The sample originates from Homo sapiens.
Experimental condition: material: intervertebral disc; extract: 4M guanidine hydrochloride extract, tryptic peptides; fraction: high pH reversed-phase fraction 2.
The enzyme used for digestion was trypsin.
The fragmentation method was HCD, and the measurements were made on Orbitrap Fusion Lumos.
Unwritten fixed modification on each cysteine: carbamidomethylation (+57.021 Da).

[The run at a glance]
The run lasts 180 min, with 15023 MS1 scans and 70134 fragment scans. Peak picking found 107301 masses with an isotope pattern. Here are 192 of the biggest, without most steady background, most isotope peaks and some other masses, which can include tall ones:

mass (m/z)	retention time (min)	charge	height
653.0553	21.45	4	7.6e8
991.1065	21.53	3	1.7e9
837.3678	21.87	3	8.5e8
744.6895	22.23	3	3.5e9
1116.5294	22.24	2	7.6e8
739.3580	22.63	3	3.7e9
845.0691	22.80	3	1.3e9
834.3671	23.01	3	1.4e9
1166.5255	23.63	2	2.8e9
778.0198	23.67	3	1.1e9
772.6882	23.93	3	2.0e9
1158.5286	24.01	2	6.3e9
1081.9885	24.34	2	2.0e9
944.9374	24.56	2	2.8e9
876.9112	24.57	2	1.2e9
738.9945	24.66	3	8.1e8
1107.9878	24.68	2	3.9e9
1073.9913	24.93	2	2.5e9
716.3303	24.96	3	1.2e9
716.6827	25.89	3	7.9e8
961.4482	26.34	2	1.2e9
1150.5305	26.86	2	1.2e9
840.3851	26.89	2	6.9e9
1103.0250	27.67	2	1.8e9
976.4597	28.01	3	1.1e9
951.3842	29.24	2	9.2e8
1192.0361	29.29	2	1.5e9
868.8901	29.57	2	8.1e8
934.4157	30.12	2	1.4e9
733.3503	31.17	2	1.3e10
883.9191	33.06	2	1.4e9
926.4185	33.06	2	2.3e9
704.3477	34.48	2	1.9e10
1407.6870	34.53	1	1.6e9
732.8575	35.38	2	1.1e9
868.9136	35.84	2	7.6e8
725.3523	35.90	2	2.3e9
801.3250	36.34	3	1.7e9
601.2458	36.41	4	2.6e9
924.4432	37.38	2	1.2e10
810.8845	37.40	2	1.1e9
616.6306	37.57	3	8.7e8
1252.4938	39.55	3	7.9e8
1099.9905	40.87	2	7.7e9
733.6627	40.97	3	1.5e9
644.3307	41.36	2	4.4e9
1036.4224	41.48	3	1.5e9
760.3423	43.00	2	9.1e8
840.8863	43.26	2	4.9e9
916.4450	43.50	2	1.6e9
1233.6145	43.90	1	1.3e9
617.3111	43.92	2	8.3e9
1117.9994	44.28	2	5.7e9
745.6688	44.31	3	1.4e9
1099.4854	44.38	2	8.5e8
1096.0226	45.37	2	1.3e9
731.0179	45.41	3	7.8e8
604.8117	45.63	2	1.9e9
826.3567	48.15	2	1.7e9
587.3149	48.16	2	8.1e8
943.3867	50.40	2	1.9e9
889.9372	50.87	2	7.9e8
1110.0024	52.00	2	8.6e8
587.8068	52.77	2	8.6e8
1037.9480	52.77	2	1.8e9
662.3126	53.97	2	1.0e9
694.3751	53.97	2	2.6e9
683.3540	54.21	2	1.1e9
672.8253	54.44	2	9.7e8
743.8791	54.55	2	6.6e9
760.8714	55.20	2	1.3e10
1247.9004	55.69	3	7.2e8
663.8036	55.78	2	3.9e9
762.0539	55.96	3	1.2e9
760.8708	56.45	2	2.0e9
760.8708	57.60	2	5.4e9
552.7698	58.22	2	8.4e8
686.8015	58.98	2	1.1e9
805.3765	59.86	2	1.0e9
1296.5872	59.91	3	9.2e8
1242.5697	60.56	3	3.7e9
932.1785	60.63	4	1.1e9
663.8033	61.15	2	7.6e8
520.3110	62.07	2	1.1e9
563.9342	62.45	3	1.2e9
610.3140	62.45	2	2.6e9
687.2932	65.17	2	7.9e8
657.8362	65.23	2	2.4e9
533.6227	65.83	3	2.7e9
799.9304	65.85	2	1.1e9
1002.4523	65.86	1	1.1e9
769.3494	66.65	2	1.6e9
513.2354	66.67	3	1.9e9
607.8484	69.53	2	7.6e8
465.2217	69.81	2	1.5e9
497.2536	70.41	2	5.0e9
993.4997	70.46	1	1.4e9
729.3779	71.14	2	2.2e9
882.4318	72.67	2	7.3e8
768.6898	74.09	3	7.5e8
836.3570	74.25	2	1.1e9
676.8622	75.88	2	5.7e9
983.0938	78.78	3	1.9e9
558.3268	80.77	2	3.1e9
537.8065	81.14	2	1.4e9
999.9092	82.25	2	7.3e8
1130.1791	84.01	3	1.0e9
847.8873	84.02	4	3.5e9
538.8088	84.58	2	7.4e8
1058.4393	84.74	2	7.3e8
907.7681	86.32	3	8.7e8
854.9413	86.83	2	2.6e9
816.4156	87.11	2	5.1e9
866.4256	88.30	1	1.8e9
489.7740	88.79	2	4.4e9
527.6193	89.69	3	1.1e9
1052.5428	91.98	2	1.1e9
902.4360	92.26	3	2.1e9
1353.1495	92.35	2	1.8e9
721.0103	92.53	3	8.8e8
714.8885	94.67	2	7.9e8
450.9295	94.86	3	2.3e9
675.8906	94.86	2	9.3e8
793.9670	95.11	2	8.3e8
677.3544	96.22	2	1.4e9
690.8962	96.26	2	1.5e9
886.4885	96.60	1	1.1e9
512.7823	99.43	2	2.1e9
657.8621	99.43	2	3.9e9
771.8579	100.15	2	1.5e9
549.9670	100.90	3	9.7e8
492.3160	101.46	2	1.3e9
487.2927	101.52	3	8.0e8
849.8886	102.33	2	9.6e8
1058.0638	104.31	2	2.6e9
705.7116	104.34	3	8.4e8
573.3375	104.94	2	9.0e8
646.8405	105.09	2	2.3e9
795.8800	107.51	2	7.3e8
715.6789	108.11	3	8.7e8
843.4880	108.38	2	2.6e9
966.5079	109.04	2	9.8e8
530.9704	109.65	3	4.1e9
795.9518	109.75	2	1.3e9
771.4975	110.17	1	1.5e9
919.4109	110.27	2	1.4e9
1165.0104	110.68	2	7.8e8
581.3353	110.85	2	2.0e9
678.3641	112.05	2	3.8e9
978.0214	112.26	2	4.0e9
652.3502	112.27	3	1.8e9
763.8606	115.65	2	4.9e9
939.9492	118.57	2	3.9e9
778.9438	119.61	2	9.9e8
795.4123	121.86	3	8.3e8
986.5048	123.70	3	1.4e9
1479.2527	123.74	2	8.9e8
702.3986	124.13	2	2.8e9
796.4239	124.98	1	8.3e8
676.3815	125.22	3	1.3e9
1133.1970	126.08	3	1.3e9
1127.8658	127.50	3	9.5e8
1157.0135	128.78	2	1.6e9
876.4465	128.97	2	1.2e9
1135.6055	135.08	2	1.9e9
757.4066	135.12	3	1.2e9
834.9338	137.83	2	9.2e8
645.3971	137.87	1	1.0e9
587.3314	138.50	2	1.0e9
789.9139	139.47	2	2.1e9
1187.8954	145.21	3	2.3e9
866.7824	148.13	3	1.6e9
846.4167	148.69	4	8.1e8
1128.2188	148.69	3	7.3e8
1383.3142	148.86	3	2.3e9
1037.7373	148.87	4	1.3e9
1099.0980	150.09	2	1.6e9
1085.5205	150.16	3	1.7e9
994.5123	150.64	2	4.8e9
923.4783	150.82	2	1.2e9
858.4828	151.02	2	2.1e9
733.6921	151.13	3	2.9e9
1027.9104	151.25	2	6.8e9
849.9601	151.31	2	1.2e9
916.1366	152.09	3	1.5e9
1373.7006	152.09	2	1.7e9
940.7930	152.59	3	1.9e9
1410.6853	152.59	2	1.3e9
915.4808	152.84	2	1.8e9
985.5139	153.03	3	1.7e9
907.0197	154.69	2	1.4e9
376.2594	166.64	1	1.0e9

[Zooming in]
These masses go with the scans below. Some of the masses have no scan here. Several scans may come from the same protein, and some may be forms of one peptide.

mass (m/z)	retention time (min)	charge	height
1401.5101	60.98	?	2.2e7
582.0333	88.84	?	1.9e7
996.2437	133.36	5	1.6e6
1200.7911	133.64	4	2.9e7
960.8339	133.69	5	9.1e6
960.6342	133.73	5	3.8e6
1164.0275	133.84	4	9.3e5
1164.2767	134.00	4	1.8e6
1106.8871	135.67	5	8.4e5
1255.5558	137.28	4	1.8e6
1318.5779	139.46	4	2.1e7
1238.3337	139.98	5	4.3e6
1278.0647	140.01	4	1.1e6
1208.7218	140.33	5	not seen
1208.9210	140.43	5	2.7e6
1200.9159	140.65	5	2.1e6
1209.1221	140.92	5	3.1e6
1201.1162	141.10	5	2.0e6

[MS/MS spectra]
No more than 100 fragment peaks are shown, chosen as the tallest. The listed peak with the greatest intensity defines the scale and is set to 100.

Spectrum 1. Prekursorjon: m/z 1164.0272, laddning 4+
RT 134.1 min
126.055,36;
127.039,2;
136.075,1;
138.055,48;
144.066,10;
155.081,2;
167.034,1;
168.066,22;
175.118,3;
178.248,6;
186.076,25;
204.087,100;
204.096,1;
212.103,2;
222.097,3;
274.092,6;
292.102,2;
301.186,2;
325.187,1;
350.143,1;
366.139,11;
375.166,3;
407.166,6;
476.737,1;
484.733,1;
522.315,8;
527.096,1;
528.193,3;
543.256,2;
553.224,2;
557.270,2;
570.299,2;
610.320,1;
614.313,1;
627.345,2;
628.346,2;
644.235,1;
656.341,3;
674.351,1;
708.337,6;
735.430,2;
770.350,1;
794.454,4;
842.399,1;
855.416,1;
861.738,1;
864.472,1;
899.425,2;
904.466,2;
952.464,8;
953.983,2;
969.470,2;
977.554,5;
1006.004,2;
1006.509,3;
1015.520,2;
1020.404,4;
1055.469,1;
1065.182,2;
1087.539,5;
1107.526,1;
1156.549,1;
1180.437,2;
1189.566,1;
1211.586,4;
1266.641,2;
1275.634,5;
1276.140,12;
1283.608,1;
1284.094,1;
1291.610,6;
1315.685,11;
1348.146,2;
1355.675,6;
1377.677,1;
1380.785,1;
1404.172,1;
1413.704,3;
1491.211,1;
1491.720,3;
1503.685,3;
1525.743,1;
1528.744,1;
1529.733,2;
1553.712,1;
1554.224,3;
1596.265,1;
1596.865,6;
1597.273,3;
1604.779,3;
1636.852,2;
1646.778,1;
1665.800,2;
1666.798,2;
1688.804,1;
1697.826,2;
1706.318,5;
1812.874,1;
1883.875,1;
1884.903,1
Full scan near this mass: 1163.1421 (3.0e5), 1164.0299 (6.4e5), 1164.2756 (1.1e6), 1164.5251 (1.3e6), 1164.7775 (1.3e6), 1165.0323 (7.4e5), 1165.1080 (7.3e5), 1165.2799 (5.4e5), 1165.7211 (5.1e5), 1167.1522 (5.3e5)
Best match: INGTQICPNDLVAFHDFSSDLENVPHLR plus an N-glycan near 1445 Da; its composition is open (90%)
Source protein: Prolargin (PRELP, P51888)
Marked peaks: oxonium HexNAc (204.087), oxonium HexNAc fragment (138.055), oxonium HexNAc-H2O (186.076), oxonium HexNAc-2H2O (168.066), oxonium HexHexNAc (366.139), oxonium HexNAc fragment (144.066), y4 (522.315), y22++ (1291.610), Y1++ (1706.318), y8 (977.554), y21++ (1211.586), y26++ isotope (1491.720), y1 (175.118), Y0++ (1604.779), y12 (1413.704), oxonium Hex2HexNAc (528.193), internal-PN (212.103), y14 isotope (1666.798), y11 (1266.641), y23++ (1348.146), y6 (735.430), y14 (1665.800), b6 (627.345), y13 (1528.744), y16 (1883.875), y15 (1812.874), y26++ (1491.211), b6-NH3 (610.320), b7-NH3 (770.350), b14-H2O (1525.743), y7 (864.472)

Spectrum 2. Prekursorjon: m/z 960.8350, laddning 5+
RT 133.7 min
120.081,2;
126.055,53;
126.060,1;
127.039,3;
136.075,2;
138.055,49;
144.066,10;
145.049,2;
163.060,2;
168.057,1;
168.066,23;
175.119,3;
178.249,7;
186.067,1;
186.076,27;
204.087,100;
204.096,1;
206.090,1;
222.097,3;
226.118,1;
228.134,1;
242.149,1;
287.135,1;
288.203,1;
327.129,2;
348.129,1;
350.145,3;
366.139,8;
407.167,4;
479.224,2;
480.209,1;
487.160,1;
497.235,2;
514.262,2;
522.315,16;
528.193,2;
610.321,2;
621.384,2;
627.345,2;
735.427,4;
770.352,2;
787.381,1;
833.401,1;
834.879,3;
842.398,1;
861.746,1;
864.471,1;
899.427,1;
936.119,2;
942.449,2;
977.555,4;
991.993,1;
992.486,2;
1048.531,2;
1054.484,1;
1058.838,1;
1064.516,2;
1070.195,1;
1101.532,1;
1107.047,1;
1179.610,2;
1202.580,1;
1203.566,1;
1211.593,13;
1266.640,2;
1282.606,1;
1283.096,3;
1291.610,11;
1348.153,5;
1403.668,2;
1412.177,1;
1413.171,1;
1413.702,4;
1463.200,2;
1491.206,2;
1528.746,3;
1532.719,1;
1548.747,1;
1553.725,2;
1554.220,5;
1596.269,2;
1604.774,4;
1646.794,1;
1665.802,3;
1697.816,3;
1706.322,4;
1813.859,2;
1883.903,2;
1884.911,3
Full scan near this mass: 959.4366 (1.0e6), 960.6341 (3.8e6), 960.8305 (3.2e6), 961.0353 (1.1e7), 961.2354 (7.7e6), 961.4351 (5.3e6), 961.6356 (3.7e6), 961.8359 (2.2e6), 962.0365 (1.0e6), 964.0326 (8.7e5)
Best match: INGTQICPNDLVAFHDFSSDLENVPHLR, glycosylated (about 1591 Da of glycan, composition uncertain), taking the precursor as the M+1 isotope peak (90%)
Source protein: Prolargin (PRELP, P51888)
Marked peaks: oxonium HexNAc (204.087), oxonium HexNAc fragment (138.055), oxonium HexNAc-H2O (186.076), oxonium HexNAc-2H2O (168.066), y4 (522.315), y21++ (1211.593), y22++ (1291.610), oxonium HexNAc fragment (144.066), oxonium HexHexNAc (366.139), y23++ (1348.153), Y1++ (1706.322), y6 (735.427), y8 (977.555), y12 (1413.702), Y0++ (1604.774), y22-NH3++ (1283.096), y1 (175.119), y14 (1665.802), y13 (1528.746), y16 isotope (1884.911), b6-NH3 (610.321), y26++ (1491.206), oxonium Hex2HexNAc (528.193), y11 (1266.640), b5-NH3 (497.235), internal-PND (327.129), immonium F (120.081), b7-NH3 (770.352), y16++ (942.449), y17++ isotope (992.486), y16 (1883.903), y18++ (1048.531), b6 (627.345), b5 (514.262), y24-NH3++ (1403.668), y5 (621.384), y10 (1179.610), y7 (864.471), y14++ (833.401), y24++ (1412.177), b2 (228.134), internal-QI (242.149), internal-CPND (487.160), b7 (787.381), y21-H2O++ (1202.580), y2 (288.203), y17++ (991.993), internal-GTQ (287.135), y22-H2O++ (1282.606), Y0+++ (1070.195)

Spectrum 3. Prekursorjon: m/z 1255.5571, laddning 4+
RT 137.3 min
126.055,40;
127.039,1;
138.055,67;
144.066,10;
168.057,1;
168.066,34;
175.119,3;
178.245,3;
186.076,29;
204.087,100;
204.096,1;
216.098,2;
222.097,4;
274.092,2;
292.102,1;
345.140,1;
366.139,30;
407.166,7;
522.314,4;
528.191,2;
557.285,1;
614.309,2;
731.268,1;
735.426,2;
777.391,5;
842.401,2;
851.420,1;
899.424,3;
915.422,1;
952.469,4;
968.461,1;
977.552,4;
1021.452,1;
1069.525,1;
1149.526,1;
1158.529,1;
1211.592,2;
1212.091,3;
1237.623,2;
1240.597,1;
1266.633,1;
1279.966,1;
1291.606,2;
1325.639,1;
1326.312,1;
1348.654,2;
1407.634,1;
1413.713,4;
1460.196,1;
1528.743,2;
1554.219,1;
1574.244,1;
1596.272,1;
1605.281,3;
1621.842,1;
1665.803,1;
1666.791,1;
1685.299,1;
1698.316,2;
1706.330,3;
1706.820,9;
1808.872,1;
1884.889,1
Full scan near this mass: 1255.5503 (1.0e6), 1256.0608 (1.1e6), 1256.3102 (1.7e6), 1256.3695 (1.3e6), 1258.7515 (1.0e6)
Best match: unidentified

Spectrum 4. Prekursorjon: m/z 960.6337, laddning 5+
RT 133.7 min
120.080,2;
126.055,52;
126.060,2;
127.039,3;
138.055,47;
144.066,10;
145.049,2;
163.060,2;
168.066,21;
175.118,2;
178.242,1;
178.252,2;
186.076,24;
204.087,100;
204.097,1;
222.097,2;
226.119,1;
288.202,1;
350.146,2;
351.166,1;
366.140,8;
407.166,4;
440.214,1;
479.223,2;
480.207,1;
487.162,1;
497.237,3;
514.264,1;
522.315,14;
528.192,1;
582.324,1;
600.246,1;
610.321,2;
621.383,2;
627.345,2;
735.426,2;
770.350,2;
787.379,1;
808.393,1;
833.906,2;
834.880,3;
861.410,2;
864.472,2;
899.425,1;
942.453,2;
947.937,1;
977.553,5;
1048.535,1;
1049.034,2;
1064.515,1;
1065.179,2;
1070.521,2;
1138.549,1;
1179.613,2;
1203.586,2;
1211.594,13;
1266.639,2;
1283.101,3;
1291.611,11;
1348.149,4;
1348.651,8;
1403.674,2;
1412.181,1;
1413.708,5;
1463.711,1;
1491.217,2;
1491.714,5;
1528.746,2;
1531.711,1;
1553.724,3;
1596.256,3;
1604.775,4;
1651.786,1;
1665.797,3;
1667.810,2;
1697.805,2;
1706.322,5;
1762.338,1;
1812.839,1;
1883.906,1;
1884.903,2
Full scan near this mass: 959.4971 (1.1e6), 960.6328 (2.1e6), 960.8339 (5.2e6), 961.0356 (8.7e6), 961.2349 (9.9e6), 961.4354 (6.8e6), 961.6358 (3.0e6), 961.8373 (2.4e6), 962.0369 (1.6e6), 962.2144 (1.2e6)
Best match: INGTQICPNDLVAFHDFSSDLENVPHLR, glycosylated (about 1591 Da of glycan, composition uncertain) (90%)
Source protein: Prolargin (PRELP, P51888)
Marked peaks: oxonium HexNAc (204.087), oxonium HexNAc fragment (138.055), oxonium HexNAc-H2O (186.076), oxonium HexNAc-2H2O (168.066), y4 (522.315), y21++ (1211.594), y22++ (1291.611), oxonium HexNAc fragment (144.066), oxonium HexHexNAc (366.140), y23++ isotope (1348.651), y26++ isotope (1491.714), Y1++ (1706.322), y8 (977.553), y12 (1413.708), Y0++ (1604.775), y23++ (1348.149), b5-NH3 (497.237), y22-NH3++ (1283.101), y14 (1665.797), y13 (1528.746), y6 (735.426), y1 (175.118), y11 (1266.639), y16++ (942.453), b6-NH3 (610.321), y24-NH3++ (1403.674), y26++ (1491.217), y16 isotope (1884.903), y22+++ (861.410), y18++ isotope (1049.034), y7 (864.472), immonium F (120.080), b7-NH3 (770.350), b6 (627.345), y5 (621.383), y10 (1179.613), oxonium Hex2HexNAc (528.192), y16 (1883.906), y2 (288.202), internal-CPND (487.162), y24++ (1412.181), y18++ (1048.535), b7 (787.379), b5 (514.264), internal-PNDL (440.214)

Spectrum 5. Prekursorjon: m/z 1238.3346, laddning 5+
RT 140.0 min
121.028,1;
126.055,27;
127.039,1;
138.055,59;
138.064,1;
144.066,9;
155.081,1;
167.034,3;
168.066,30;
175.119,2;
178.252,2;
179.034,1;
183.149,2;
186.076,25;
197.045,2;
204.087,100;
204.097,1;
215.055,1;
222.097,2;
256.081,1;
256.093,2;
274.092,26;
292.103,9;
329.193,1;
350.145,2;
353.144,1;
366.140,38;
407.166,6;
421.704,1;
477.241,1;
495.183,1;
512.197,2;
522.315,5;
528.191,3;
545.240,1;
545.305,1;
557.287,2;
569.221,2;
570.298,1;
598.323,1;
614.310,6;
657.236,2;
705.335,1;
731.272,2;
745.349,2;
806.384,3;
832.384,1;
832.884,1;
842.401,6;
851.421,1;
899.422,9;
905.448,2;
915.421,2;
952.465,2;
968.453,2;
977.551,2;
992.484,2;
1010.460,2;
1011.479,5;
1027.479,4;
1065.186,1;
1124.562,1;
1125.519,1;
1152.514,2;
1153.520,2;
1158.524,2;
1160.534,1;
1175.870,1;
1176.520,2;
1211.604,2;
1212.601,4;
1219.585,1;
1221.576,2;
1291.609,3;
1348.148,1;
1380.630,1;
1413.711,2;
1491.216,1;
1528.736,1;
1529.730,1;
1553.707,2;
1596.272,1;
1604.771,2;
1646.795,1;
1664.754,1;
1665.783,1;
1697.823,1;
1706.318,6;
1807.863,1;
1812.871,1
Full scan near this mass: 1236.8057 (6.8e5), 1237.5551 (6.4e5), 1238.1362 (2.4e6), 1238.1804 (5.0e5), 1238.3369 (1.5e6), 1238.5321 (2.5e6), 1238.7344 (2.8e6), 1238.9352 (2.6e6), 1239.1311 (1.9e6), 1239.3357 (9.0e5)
Best match: INGTQICPNDLVAFHDFSSDLENVPHLR with an N-glycan of about 2977 Da, composition not settled, taking the precursor as the M+2 isotope peak (90%)
Source protein: Prolargin (PRELP, P51888)
Marked peaks: oxonium HexNAc (204.087), oxonium HexNAc fragment (138.055), oxonium HexHexNAc (366.140), oxonium HexNAc-2H2O (168.066), oxonium NeuAc-H2O (274.092), oxonium HexNAc-H2O (186.076), oxonium HexNAc fragment (144.066), oxonium NeuAc (292.103), Y1++ (1706.318), y4 (522.315), y22++ (1291.609), oxonium Hex2HexNAc (528.191), y21++ (1211.604), y1 (175.119), y8 (977.551), Y0++ (1604.771), y12 (1413.711), oxonium HexHexNAcNeuAc (657.236), oxonium HexHexNAcFuc (512.197), y23++ (1348.148), y13 isotope (1529.730), y26++ (1491.216), y14 (1665.783), y13 (1528.736), y15 (1812.871), Y2++ (1807.863)

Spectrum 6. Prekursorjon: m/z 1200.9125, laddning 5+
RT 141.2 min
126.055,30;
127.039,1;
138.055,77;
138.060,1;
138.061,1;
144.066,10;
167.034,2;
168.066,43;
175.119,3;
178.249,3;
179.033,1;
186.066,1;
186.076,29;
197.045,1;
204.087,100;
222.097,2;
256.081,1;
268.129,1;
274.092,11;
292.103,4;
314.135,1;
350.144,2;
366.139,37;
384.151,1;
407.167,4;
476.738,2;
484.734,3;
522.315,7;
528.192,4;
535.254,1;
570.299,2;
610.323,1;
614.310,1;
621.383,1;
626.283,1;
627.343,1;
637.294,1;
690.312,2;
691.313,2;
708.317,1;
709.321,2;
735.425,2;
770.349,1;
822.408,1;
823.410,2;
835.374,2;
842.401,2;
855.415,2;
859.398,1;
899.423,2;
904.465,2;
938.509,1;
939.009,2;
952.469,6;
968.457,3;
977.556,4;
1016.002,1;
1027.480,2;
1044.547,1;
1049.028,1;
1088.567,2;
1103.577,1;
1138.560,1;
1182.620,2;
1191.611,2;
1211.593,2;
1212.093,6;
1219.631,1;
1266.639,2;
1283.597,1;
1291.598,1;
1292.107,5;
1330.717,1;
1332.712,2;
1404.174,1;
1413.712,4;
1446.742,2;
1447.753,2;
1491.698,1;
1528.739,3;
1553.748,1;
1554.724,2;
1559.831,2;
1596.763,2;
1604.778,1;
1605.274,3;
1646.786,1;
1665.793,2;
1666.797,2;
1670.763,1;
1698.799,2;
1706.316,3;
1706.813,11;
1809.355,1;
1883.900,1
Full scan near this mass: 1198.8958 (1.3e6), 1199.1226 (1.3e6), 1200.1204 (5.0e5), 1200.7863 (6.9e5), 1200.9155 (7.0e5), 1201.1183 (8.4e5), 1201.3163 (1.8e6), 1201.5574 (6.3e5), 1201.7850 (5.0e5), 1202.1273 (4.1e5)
Best match: INGTQICPNDLVAFHDFSSDLENVPHLR carrying about 2791 Da of N-glycan of unsettled composition, taking the precursor as the M+1 isotope peak (90%)
Source protein: Prolargin (PRELP, P51888)
Marked peaks: oxonium HexNAc (204.087), oxonium HexNAc fragment (138.055), oxonium HexNAc-2H2O (168.066), oxonium HexHexNAc (366.139), oxonium HexNAc-H2O (186.076), Y1++ isotope (1706.813), oxonium HexNAc fragment (144.066), y4 (522.315), y8 (977.556), y12 (1413.712), oxonium Hex2HexNAc (528.192), Y0++ isotope (1605.274), y13 (1528.739), Y1++ (1706.316), y1 (175.119), y14 isotope (1666.797), y11 (1266.639), y21++ (1211.593), y14 (1665.793), y6 (735.425), b3-NH3 (268.129), y22++ (1291.598), b7-NH3 (770.349), y5 (621.383), Y0++ (1604.778), y16 (1883.900), b6 (627.343), b6-NH3 (610.323)

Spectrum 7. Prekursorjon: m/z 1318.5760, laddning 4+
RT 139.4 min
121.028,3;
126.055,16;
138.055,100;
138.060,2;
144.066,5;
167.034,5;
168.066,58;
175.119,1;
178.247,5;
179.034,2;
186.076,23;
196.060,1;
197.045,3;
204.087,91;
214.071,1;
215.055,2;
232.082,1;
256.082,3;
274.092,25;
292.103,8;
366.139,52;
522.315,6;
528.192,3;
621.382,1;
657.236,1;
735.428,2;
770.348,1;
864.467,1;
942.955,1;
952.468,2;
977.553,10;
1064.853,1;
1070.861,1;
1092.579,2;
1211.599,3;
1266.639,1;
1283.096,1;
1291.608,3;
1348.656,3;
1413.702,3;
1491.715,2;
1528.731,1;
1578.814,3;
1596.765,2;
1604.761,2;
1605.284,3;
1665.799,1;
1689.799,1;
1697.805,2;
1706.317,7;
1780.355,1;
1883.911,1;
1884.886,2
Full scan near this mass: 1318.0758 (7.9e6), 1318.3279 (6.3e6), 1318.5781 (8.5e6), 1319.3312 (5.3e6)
Best match: no confident match

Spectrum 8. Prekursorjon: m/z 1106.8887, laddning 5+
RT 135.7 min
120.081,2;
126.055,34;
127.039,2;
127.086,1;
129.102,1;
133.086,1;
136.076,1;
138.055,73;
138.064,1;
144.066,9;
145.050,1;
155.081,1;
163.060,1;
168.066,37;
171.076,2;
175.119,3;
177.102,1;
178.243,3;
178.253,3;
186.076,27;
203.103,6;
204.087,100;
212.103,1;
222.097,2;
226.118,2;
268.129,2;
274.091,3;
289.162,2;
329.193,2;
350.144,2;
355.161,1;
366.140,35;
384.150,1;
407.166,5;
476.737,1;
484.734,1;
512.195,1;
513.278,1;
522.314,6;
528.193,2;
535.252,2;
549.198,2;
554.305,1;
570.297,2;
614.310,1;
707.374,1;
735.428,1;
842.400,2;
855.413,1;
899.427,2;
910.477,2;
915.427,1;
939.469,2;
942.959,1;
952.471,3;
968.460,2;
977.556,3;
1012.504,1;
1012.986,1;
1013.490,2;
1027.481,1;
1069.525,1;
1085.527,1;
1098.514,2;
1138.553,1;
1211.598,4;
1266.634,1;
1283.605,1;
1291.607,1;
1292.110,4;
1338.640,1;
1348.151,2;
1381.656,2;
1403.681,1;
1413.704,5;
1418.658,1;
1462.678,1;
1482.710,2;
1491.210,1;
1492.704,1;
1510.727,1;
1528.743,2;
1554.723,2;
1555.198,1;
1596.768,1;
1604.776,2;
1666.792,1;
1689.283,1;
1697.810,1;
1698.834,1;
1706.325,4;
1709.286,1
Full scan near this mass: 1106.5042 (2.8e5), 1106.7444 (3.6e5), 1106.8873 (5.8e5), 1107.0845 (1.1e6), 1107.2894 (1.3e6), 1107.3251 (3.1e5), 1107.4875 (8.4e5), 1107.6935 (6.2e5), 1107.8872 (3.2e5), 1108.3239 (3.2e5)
Best match: INGTQICPNDLVAFHDFSSDLENVPHLR carrying about 2321 Da of N-glycan of unsettled composition, taking the precursor as the M+1 isotope peak (90%)
Source protein: Prolargin (PRELP, P51888)
Marked peaks: oxonium HexNAc (204.087), oxonium HexNAc fragment (138.055), oxonium HexNAc-2H2O (168.066), oxonium HexHexNAc (366.140), oxonium HexNAc-H2O (186.076), oxonium HexNAc fragment (144.066), y4 (522.314), y12 (1413.704), Y1++ (1706.325), y21++ (1211.598), y1 (175.119), y8 (977.556), oxonium Hex2HexNAc (528.193), y23++ (1348.151), immonium F (120.081), y13 (1528.743), Y0++ (1604.776), y26-NH3++ (1482.710), b3-NH3 (268.129), y11 (1266.634), y26++ (1491.210), y13-H2O (1510.727), y22++ (1291.607), y6 (735.428), internal-PN (212.103), y25++ (1462.678), y24-NH3++ (1403.681), oxonium HexHexNAcFuc (512.195)

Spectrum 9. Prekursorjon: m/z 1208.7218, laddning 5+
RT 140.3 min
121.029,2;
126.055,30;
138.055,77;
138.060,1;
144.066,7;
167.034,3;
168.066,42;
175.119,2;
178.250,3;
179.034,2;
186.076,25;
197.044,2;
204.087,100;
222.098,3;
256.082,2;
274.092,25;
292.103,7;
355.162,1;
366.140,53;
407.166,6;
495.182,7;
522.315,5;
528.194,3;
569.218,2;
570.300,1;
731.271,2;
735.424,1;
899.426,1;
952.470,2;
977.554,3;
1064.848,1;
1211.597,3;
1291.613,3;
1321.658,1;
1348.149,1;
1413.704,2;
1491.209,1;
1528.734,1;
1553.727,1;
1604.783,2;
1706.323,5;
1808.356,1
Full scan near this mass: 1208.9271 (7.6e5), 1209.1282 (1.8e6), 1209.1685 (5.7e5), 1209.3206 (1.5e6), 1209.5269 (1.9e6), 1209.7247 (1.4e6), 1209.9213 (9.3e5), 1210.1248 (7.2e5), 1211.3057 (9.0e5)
Best match: INGTQICPNDLVAFHDFSSDLENVPHLR, glycosylated (about 2831 Da of glycan, composition uncertain) (90%)
Source protein: Prolargin (PRELP, P51888)
Marked peaks: oxonium HexNAc (204.087), oxonium HexNAc fragment (138.055), oxonium HexHexNAc (366.140), oxonium HexNAc-2H2O (168.066), oxonium HexNAc-H2O (186.076), oxonium NeuAc-H2O (274.092), oxonium NeuAc (292.103), oxonium HexNAc fragment (144.066), y4 (522.315), Y1++ (1706.323), y21++ (1211.597), y8 (977.554), oxonium Hex2HexNAc (528.194), y22++ (1291.613), Y0++ (1604.783), y12 (1413.704), y1 (175.119), y6 (735.424), y23++ (1348.149), y13 (1528.734), y26++ (1491.209)

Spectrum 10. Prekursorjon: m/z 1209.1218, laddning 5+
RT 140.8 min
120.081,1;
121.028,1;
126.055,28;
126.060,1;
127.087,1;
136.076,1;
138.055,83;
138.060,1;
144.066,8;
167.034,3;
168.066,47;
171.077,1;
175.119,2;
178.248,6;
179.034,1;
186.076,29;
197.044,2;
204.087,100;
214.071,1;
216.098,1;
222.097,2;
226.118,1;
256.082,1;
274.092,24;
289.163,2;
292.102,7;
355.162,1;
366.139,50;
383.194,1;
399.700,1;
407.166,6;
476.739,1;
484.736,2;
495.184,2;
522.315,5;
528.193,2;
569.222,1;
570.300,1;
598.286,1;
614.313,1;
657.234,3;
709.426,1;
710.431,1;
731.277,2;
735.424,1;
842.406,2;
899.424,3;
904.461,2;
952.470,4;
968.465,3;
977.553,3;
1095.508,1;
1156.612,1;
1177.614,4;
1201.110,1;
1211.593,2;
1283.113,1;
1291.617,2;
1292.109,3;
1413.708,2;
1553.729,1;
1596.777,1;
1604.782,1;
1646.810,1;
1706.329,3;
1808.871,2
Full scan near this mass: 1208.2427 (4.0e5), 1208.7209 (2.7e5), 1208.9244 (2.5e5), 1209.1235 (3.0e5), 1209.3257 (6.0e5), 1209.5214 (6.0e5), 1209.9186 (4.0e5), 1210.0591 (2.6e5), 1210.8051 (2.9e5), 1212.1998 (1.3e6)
Best match: INGTQICPNDLVAFHDFSSDLENVPHLR carrying about 2832 Da of N-glycan of unsettled composition, taking the precursor as the M+1 isotope peak (90%)
Source protein: Prolargin (PRELP, P51888)
Marked peaks: oxonium HexNAc (204.087), oxonium HexNAc fragment (138.055), oxonium HexHexNAc (366.139), oxonium HexNAc-2H2O (168.066), oxonium HexNAc-H2O (186.076), oxonium HexNAc fragment (144.066), y4 (522.315), Y1++ (1706.329), y22++ isotope (1292.109), y8 (977.553), y1 (175.119), oxonium Hex2HexNAc (528.193), y21++ (1211.593), y12 (1413.708), y22++ (1291.617), immonium F (120.081), Y0++ (1604.782), y6 (735.424)

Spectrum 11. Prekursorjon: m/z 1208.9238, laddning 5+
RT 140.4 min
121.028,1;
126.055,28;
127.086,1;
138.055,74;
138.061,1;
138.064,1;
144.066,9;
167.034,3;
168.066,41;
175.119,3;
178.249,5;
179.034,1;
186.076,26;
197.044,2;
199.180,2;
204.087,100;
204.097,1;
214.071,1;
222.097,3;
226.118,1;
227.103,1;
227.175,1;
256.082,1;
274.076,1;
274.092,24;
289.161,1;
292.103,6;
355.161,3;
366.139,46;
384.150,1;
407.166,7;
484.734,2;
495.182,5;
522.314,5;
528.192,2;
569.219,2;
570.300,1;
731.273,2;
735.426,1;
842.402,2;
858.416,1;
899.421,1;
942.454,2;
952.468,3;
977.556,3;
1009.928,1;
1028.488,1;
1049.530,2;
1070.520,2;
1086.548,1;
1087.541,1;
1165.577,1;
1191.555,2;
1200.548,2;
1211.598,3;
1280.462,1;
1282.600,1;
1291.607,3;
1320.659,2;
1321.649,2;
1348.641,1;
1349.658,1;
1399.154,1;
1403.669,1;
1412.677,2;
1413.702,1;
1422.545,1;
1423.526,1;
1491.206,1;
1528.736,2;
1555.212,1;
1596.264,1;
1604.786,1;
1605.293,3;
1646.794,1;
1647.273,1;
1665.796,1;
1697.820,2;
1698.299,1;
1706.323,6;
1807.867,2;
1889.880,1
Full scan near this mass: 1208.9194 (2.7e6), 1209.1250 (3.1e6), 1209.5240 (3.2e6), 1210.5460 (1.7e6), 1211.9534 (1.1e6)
Best match: INGTQICPNDLVAFHDFSSDLENVPHLR carrying about 2832 Da of N-glycan of unsettled composition (90%)
Source protein: Prolargin (PRELP, P51888)
Marked peaks: oxonium HexNAc (204.087), oxonium HexNAc fragment (138.055), oxonium HexHexNAc (366.139), oxonium HexNAc-2H2O (168.066), oxonium HexNAc-H2O (186.076), oxonium HexNAc fragment (144.066), Y1++ (1706.323), y4 (522.314), y21++ (1211.598), Y0++ isotope (1605.293), y8 (977.556), y1 (175.119), y22++ (1291.607), oxonium Hex2HexNAc (528.192), y16++ (942.454), y13 (1528.736), Y2++ (1807.867), y14 (1665.796), y26++ (1491.206), Y0++ (1604.786), y22-H2O++ (1282.600), y12 (1413.702), y6 (735.426), y24-NH3++ (1403.669)

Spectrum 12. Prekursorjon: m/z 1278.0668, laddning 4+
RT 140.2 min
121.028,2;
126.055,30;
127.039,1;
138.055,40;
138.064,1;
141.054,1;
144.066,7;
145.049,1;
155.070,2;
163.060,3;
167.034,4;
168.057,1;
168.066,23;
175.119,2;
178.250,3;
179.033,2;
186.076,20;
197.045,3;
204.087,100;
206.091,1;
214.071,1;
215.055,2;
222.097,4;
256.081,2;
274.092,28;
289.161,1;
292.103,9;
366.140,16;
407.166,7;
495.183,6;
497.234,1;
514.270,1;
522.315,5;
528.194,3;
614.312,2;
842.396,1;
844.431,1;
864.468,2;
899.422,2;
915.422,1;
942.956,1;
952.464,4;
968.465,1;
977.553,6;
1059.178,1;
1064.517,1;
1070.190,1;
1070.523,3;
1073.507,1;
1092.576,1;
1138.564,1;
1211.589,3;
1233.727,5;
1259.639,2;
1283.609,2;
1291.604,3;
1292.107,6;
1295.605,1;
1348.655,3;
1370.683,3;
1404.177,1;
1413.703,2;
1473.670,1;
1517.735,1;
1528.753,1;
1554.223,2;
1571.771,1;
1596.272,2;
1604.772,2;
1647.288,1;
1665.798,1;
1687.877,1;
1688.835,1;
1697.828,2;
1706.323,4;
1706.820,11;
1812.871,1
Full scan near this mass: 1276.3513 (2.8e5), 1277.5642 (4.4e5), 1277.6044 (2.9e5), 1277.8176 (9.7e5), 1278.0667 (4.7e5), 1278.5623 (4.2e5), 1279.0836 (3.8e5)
Best match: INGTQICPNDLVAFHDFSSDLENVPHLR with an N-glycan of about 1899 Da, composition not settled, taking the precursor as the M+2 isotope peak (90%)
Source protein: Prolargin (PRELP, P51888)
Marked peaks: oxonium HexNAc (204.087), oxonium HexNAc fragment (138.055), oxonium HexNAc-2H2O (168.066), oxonium HexNAc-H2O (186.076), oxonium HexHexNAc (366.140), Y1++ isotope (1706.820), oxonium HexNAc fragment (144.066), y8 (977.553), y22++ isotope (1292.107), y4 (522.315), Y1++ (1706.323), y22++ (1291.604), oxonium Hex2HexNAc (528.194), y21++ (1211.589), Y0+++ isotope (1070.523), y12 (1413.703), y1 (175.119), Y0++ (1604.772), y7 (864.468), y13 (1528.753), b5-NH3 (497.234), y9 (1092.576), y15 (1812.871), b27++ (1517.735), y14 (1665.798), b5 (514.270), Y0+++ (1070.190)

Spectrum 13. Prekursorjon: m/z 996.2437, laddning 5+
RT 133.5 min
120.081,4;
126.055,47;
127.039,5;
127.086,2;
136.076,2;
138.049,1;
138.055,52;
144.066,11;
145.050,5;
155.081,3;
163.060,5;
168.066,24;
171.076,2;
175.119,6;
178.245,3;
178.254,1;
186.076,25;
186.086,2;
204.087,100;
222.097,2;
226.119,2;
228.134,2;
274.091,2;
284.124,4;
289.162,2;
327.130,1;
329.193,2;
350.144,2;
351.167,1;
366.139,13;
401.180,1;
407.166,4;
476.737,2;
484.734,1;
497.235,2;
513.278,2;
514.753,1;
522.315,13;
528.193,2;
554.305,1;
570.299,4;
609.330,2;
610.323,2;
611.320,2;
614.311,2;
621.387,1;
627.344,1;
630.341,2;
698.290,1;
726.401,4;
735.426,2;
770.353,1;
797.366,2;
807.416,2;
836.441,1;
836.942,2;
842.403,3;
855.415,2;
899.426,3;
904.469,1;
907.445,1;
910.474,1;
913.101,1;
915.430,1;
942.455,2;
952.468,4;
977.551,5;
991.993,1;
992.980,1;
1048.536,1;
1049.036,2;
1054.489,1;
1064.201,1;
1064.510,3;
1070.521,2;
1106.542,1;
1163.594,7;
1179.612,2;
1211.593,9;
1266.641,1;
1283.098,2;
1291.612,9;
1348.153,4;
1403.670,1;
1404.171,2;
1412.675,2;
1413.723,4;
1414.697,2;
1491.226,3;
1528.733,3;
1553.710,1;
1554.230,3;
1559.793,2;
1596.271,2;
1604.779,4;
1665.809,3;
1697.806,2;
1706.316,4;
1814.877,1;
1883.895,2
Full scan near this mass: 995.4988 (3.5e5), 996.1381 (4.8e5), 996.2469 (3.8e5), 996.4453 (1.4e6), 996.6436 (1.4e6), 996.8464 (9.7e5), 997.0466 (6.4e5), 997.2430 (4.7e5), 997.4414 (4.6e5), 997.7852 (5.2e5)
Best match: INGTQICPNDLVAFHDFSSDLENVPHLR plus an N-glycan near 1769 Da; its composition is open (90%)
Source protein: Prolargin (PRELP, P51888)
Marked peaks: oxonium HexNAc (204.087), oxonium HexNAc fragment (138.055), oxonium HexNAc-H2O (186.076), oxonium HexNAc-2H2O (168.066), y4 (522.315), oxonium HexHexNAc (366.139), oxonium HexNAc fragment (144.066), y22++ (1291.612), y21++ (1211.593), y1 (175.119), y8 (977.551), Y1++ (1706.316), y23++ (1348.153), Y0++ (1604.779), immonium F (120.081), y12 (1413.723), y26++ (1491.226), y13 (1528.733), y14 (1665.809), oxonium Hex2HexNAc (528.193), y24-NH3++ isotope (1404.171), y22-NH3++ (1283.098), y10 (1179.612), y16++ (942.455), b2 (228.134), y18++ isotope (1049.036), y16 (1883.895), b5-NH3 (497.235), y6 (735.426), b6-NH3 (610.323), b6-H2O (609.330), b7-NH3 (770.353), y18++ (1048.536), y11 (1266.641), internal-PND (327.130), b6 (627.344), y17++ (991.993), internal-NGTQ (401.180), y24-NH3++ (1403.670), y5 (621.387)

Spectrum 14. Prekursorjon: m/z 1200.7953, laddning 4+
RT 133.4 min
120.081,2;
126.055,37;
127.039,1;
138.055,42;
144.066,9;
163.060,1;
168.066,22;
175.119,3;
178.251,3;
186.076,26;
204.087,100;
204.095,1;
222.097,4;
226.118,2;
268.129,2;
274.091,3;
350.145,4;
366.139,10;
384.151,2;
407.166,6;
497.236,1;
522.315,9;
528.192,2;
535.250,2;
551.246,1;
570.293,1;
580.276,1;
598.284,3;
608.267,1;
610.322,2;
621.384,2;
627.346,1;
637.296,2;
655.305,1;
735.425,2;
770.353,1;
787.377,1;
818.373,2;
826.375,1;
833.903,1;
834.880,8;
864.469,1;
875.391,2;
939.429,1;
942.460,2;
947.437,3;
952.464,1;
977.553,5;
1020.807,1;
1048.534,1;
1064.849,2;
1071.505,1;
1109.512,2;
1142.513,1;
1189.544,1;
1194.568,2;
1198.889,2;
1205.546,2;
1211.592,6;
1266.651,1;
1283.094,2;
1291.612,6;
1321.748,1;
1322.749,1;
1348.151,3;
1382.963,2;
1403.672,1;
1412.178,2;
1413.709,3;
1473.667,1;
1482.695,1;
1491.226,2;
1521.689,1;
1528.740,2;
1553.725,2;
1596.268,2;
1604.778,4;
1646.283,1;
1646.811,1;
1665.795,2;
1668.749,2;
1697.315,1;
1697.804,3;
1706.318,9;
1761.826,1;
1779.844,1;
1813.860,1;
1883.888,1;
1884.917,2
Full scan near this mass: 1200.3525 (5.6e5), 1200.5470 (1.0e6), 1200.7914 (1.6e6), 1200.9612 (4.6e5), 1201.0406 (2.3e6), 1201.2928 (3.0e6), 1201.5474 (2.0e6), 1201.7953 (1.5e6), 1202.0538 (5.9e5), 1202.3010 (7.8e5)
Best match: INGTQICPNDLVAFHDFSSDLENVPHLR carrying about 1591 Da of N-glycan of unsettled composition, taking the precursor as the M+1 isotope peak (90%)
Source protein: Prolargin (PRELP, P51888)
Marked peaks: oxonium HexNAc (204.087), oxonium HexNAc fragment (138.055), oxonium HexNAc-H2O (186.076), oxonium HexNAc-2H2O (168.066), oxonium HexHexNAc (366.139), y4 (522.315), Y1++ (1706.318), oxonium HexNAc fragment (144.066), y22++ (1291.612), y21++ (1211.592), y8 (977.553), Y0++ (1604.778), y12 (1413.709), y23++ (1348.151), y1 (175.119), y14 (1665.795), oxonium Hex2HexNAc (528.192), y13 (1528.740), y6 (735.425), y16++ (942.460), y22-NH3++ (1283.094), y26++ (1491.226), immonium F (120.081), b3-NH3 (268.129), b6-NH3 (610.322), y5 (621.384), y24++ (1412.178), y24-NH3++ (1403.672), y11 (1266.651), b5-NH3 (497.236), y16 (1883.888), b7-NH3 (770.353), y26-NH3++ (1482.695), y18++ (1048.534), y7 (864.469), b6 (627.346), b7 (787.377)

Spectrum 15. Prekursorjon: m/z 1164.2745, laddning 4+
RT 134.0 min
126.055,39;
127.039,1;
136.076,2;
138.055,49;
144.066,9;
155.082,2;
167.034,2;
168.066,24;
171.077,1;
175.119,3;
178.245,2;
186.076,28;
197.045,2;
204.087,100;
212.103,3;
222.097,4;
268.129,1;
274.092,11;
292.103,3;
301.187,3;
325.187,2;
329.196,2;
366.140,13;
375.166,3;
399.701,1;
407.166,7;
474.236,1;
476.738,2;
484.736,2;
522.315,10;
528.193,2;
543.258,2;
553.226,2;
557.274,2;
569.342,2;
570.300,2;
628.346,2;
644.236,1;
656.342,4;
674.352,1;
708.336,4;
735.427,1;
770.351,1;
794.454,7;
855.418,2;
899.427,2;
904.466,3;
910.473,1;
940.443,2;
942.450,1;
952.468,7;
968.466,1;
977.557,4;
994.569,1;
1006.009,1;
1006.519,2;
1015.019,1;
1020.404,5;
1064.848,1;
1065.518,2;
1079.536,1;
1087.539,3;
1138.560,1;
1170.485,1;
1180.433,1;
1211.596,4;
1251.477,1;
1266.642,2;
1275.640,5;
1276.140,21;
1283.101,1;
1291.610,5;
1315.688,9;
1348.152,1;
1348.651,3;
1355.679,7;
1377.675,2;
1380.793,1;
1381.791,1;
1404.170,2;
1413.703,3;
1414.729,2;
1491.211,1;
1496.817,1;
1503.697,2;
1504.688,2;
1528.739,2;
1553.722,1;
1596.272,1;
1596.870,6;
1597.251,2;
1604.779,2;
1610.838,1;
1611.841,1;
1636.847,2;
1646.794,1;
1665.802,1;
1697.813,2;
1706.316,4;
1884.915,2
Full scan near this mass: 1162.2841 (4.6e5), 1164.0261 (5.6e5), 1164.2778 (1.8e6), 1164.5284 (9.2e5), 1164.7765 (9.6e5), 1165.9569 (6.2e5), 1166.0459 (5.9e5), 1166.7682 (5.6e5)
Best match: INGTQICPNDLVAFHDFSSDLENVPHLR carrying about 1445 Da of N-glycan of unsettled composition, taking the precursor as the M+1 isotope peak (90%)
Source protein: Prolargin (PRELP, P51888)
Marked peaks: oxonium HexNAc (204.087), oxonium HexNAc fragment (138.055), oxonium HexNAc-H2O (186.076), oxonium HexNAc-2H2O (168.066), oxonium HexHexNAc (366.140), y4 (522.315), oxonium HexNAc fragment (144.066), y22++ (1291.610), y21++ (1211.596), Y1++ (1706.316), y8 (977.557), internal-PN (212.103), y12 (1413.703), y1 (175.119), y23++ isotope (1348.651), y11 (1266.642), oxonium Hex2HexNAc (528.193), Y0++ (1604.779), y13 (1528.739), y6 (735.427), y26++ (1491.211), y14 (1665.802), y23++ (1348.152), y16++ (942.450), b7-NH3 (770.351), y22-NH3++ (1283.101), b3-NH3 (268.129)

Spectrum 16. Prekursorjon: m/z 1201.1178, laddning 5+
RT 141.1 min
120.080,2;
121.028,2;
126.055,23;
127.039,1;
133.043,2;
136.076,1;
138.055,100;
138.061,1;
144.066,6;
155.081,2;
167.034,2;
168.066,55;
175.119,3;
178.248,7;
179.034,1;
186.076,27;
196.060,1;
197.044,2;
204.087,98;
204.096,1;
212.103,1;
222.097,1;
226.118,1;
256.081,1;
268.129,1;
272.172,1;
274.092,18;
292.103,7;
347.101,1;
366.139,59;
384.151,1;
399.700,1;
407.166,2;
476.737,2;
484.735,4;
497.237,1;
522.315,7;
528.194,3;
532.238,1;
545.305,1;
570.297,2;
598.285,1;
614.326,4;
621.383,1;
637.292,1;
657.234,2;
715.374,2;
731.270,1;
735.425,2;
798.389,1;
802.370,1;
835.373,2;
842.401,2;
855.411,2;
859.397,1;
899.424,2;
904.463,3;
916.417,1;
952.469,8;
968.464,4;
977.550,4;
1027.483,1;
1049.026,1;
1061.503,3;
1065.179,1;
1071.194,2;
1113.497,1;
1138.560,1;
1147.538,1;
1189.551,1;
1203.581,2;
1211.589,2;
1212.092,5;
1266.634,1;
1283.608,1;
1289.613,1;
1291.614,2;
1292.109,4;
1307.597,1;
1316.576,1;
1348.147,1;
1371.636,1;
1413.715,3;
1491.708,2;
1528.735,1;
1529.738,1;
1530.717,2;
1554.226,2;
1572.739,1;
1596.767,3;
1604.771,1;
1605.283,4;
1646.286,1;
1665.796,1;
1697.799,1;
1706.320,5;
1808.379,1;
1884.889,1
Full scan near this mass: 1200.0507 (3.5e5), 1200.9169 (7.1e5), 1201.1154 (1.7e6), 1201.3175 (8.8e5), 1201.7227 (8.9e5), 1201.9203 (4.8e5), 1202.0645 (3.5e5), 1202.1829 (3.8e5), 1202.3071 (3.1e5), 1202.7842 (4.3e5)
Best match: INGTQICPNDLVAFHDFSSDLENVPHLR, glycosylated (about 2791 Da of glycan, composition uncertain), taking the precursor as the M+2 isotope peak (90%)
Source protein: Prolargin (PRELP, P51888)
Marked peaks: oxonium HexNAc fragment (138.055), oxonium HexNAc (204.087), oxonium HexHexNAc (366.139), oxonium HexNAc-2H2O (168.066), oxonium HexNAc-H2O (186.076), y4 (522.315), oxonium HexNAc fragment (144.066), Y1++ (1706.320), y21++ isotope (1212.092), y22++ isotope (1292.109), y8 (977.550), Y0++ isotope (1605.283), oxonium Hex2HexNAc (528.194), y1 (175.119), y12 (1413.715), y22++ (1291.614), y21++ (1211.589), immonium F (120.080), y6 (735.425), immonium C(cam) (133.043), Y0++ (1604.771), y23++ (1348.147), y11 (1266.634), y5 (621.383), y14 (1665.796), y13 isotope (1529.738), internal-PN (212.103), b5-NH3 (497.237), b10 (1113.497), y13 (1528.735), b3-NH3 (268.129)

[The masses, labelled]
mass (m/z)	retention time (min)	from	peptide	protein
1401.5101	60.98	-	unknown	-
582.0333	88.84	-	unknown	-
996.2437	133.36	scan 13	INGTQICPNDLVAFHDFSSDLENVPHLR plus an N-glycan near 1769 Da; its composition is open	PRELP
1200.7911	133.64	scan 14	INGTQICPNDLVAFHDFSSDLENVPHLR with an N-glycan of about 1591 Da, composition not settled, taking the precursor as the M+1 isotope peak	PRELP
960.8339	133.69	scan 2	INGTQICPNDLVAFHDFSSDLENVPHLR plus an N-glycan near 1591 Da; its composition is open, taking the precursor as the M+1 isotope peak	PRELP
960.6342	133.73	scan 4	INGTQICPNDLVAFHDFSSDLENVPHLR carrying about 1591 Da of N-glycan of unsettled composition	PRELP
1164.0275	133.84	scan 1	INGTQICPNDLVAFHDFSSDLENVPHLR carrying about 1445 Da of N-glycan of unsettled composition	PRELP
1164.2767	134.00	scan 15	INGTQICPNDLVAFHDFSSDLENVPHLR with an N-glycan of about 1445 Da, composition not settled, taking the precursor as the M+1 isotope peak	PRELP
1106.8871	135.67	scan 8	INGTQICPNDLVAFHDFSSDLENVPHLR, glycosylated (about 2321 Da of glycan, composition uncertain), taking the precursor as the M+1 isotope peak	PRELP
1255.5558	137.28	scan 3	unknown	-
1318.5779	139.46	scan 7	unknown	-
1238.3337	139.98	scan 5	INGTQICPNDLVAFHDFSSDLENVPHLR with an N-glycan of about 2977 Da, composition not settled, taking the precursor as the M+2 isotope peak	PRELP
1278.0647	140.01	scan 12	INGTQICPNDLVAFHDFSSDLENVPHLR carrying about 1899 Da of N-glycan of unsettled composition, taking the precursor as the M+2 isotope peak	PRELP
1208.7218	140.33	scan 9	INGTQICPNDLVAFHDFSSDLENVPHLR, glycosylated (about 2831 Da of glycan, composition uncertain)	PRELP
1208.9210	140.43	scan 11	INGTQICPNDLVAFHDFSSDLENVPHLR, glycosylated (about 2832 Da of glycan, composition uncertain)	PRELP
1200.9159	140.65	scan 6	INGTQICPNDLVAFHDFSSDLENVPHLR, glycosylated (about 2791 Da of glycan, composition uncertain), taking the precursor as the M+1 isotope peak	PRELP
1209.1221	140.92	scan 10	INGTQICPNDLVAFHDFSSDLENVPHLR carrying about 2832 Da of N-glycan of unsettled composition, taking the precursor as the M+1 isotope peak	PRELP
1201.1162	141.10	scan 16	INGTQICPNDLVAFHDFSSDLENVPHLR with an N-glycan of about 2791 Da, composition not settled, taking the precursor as the M+2 isotope peak	PRELP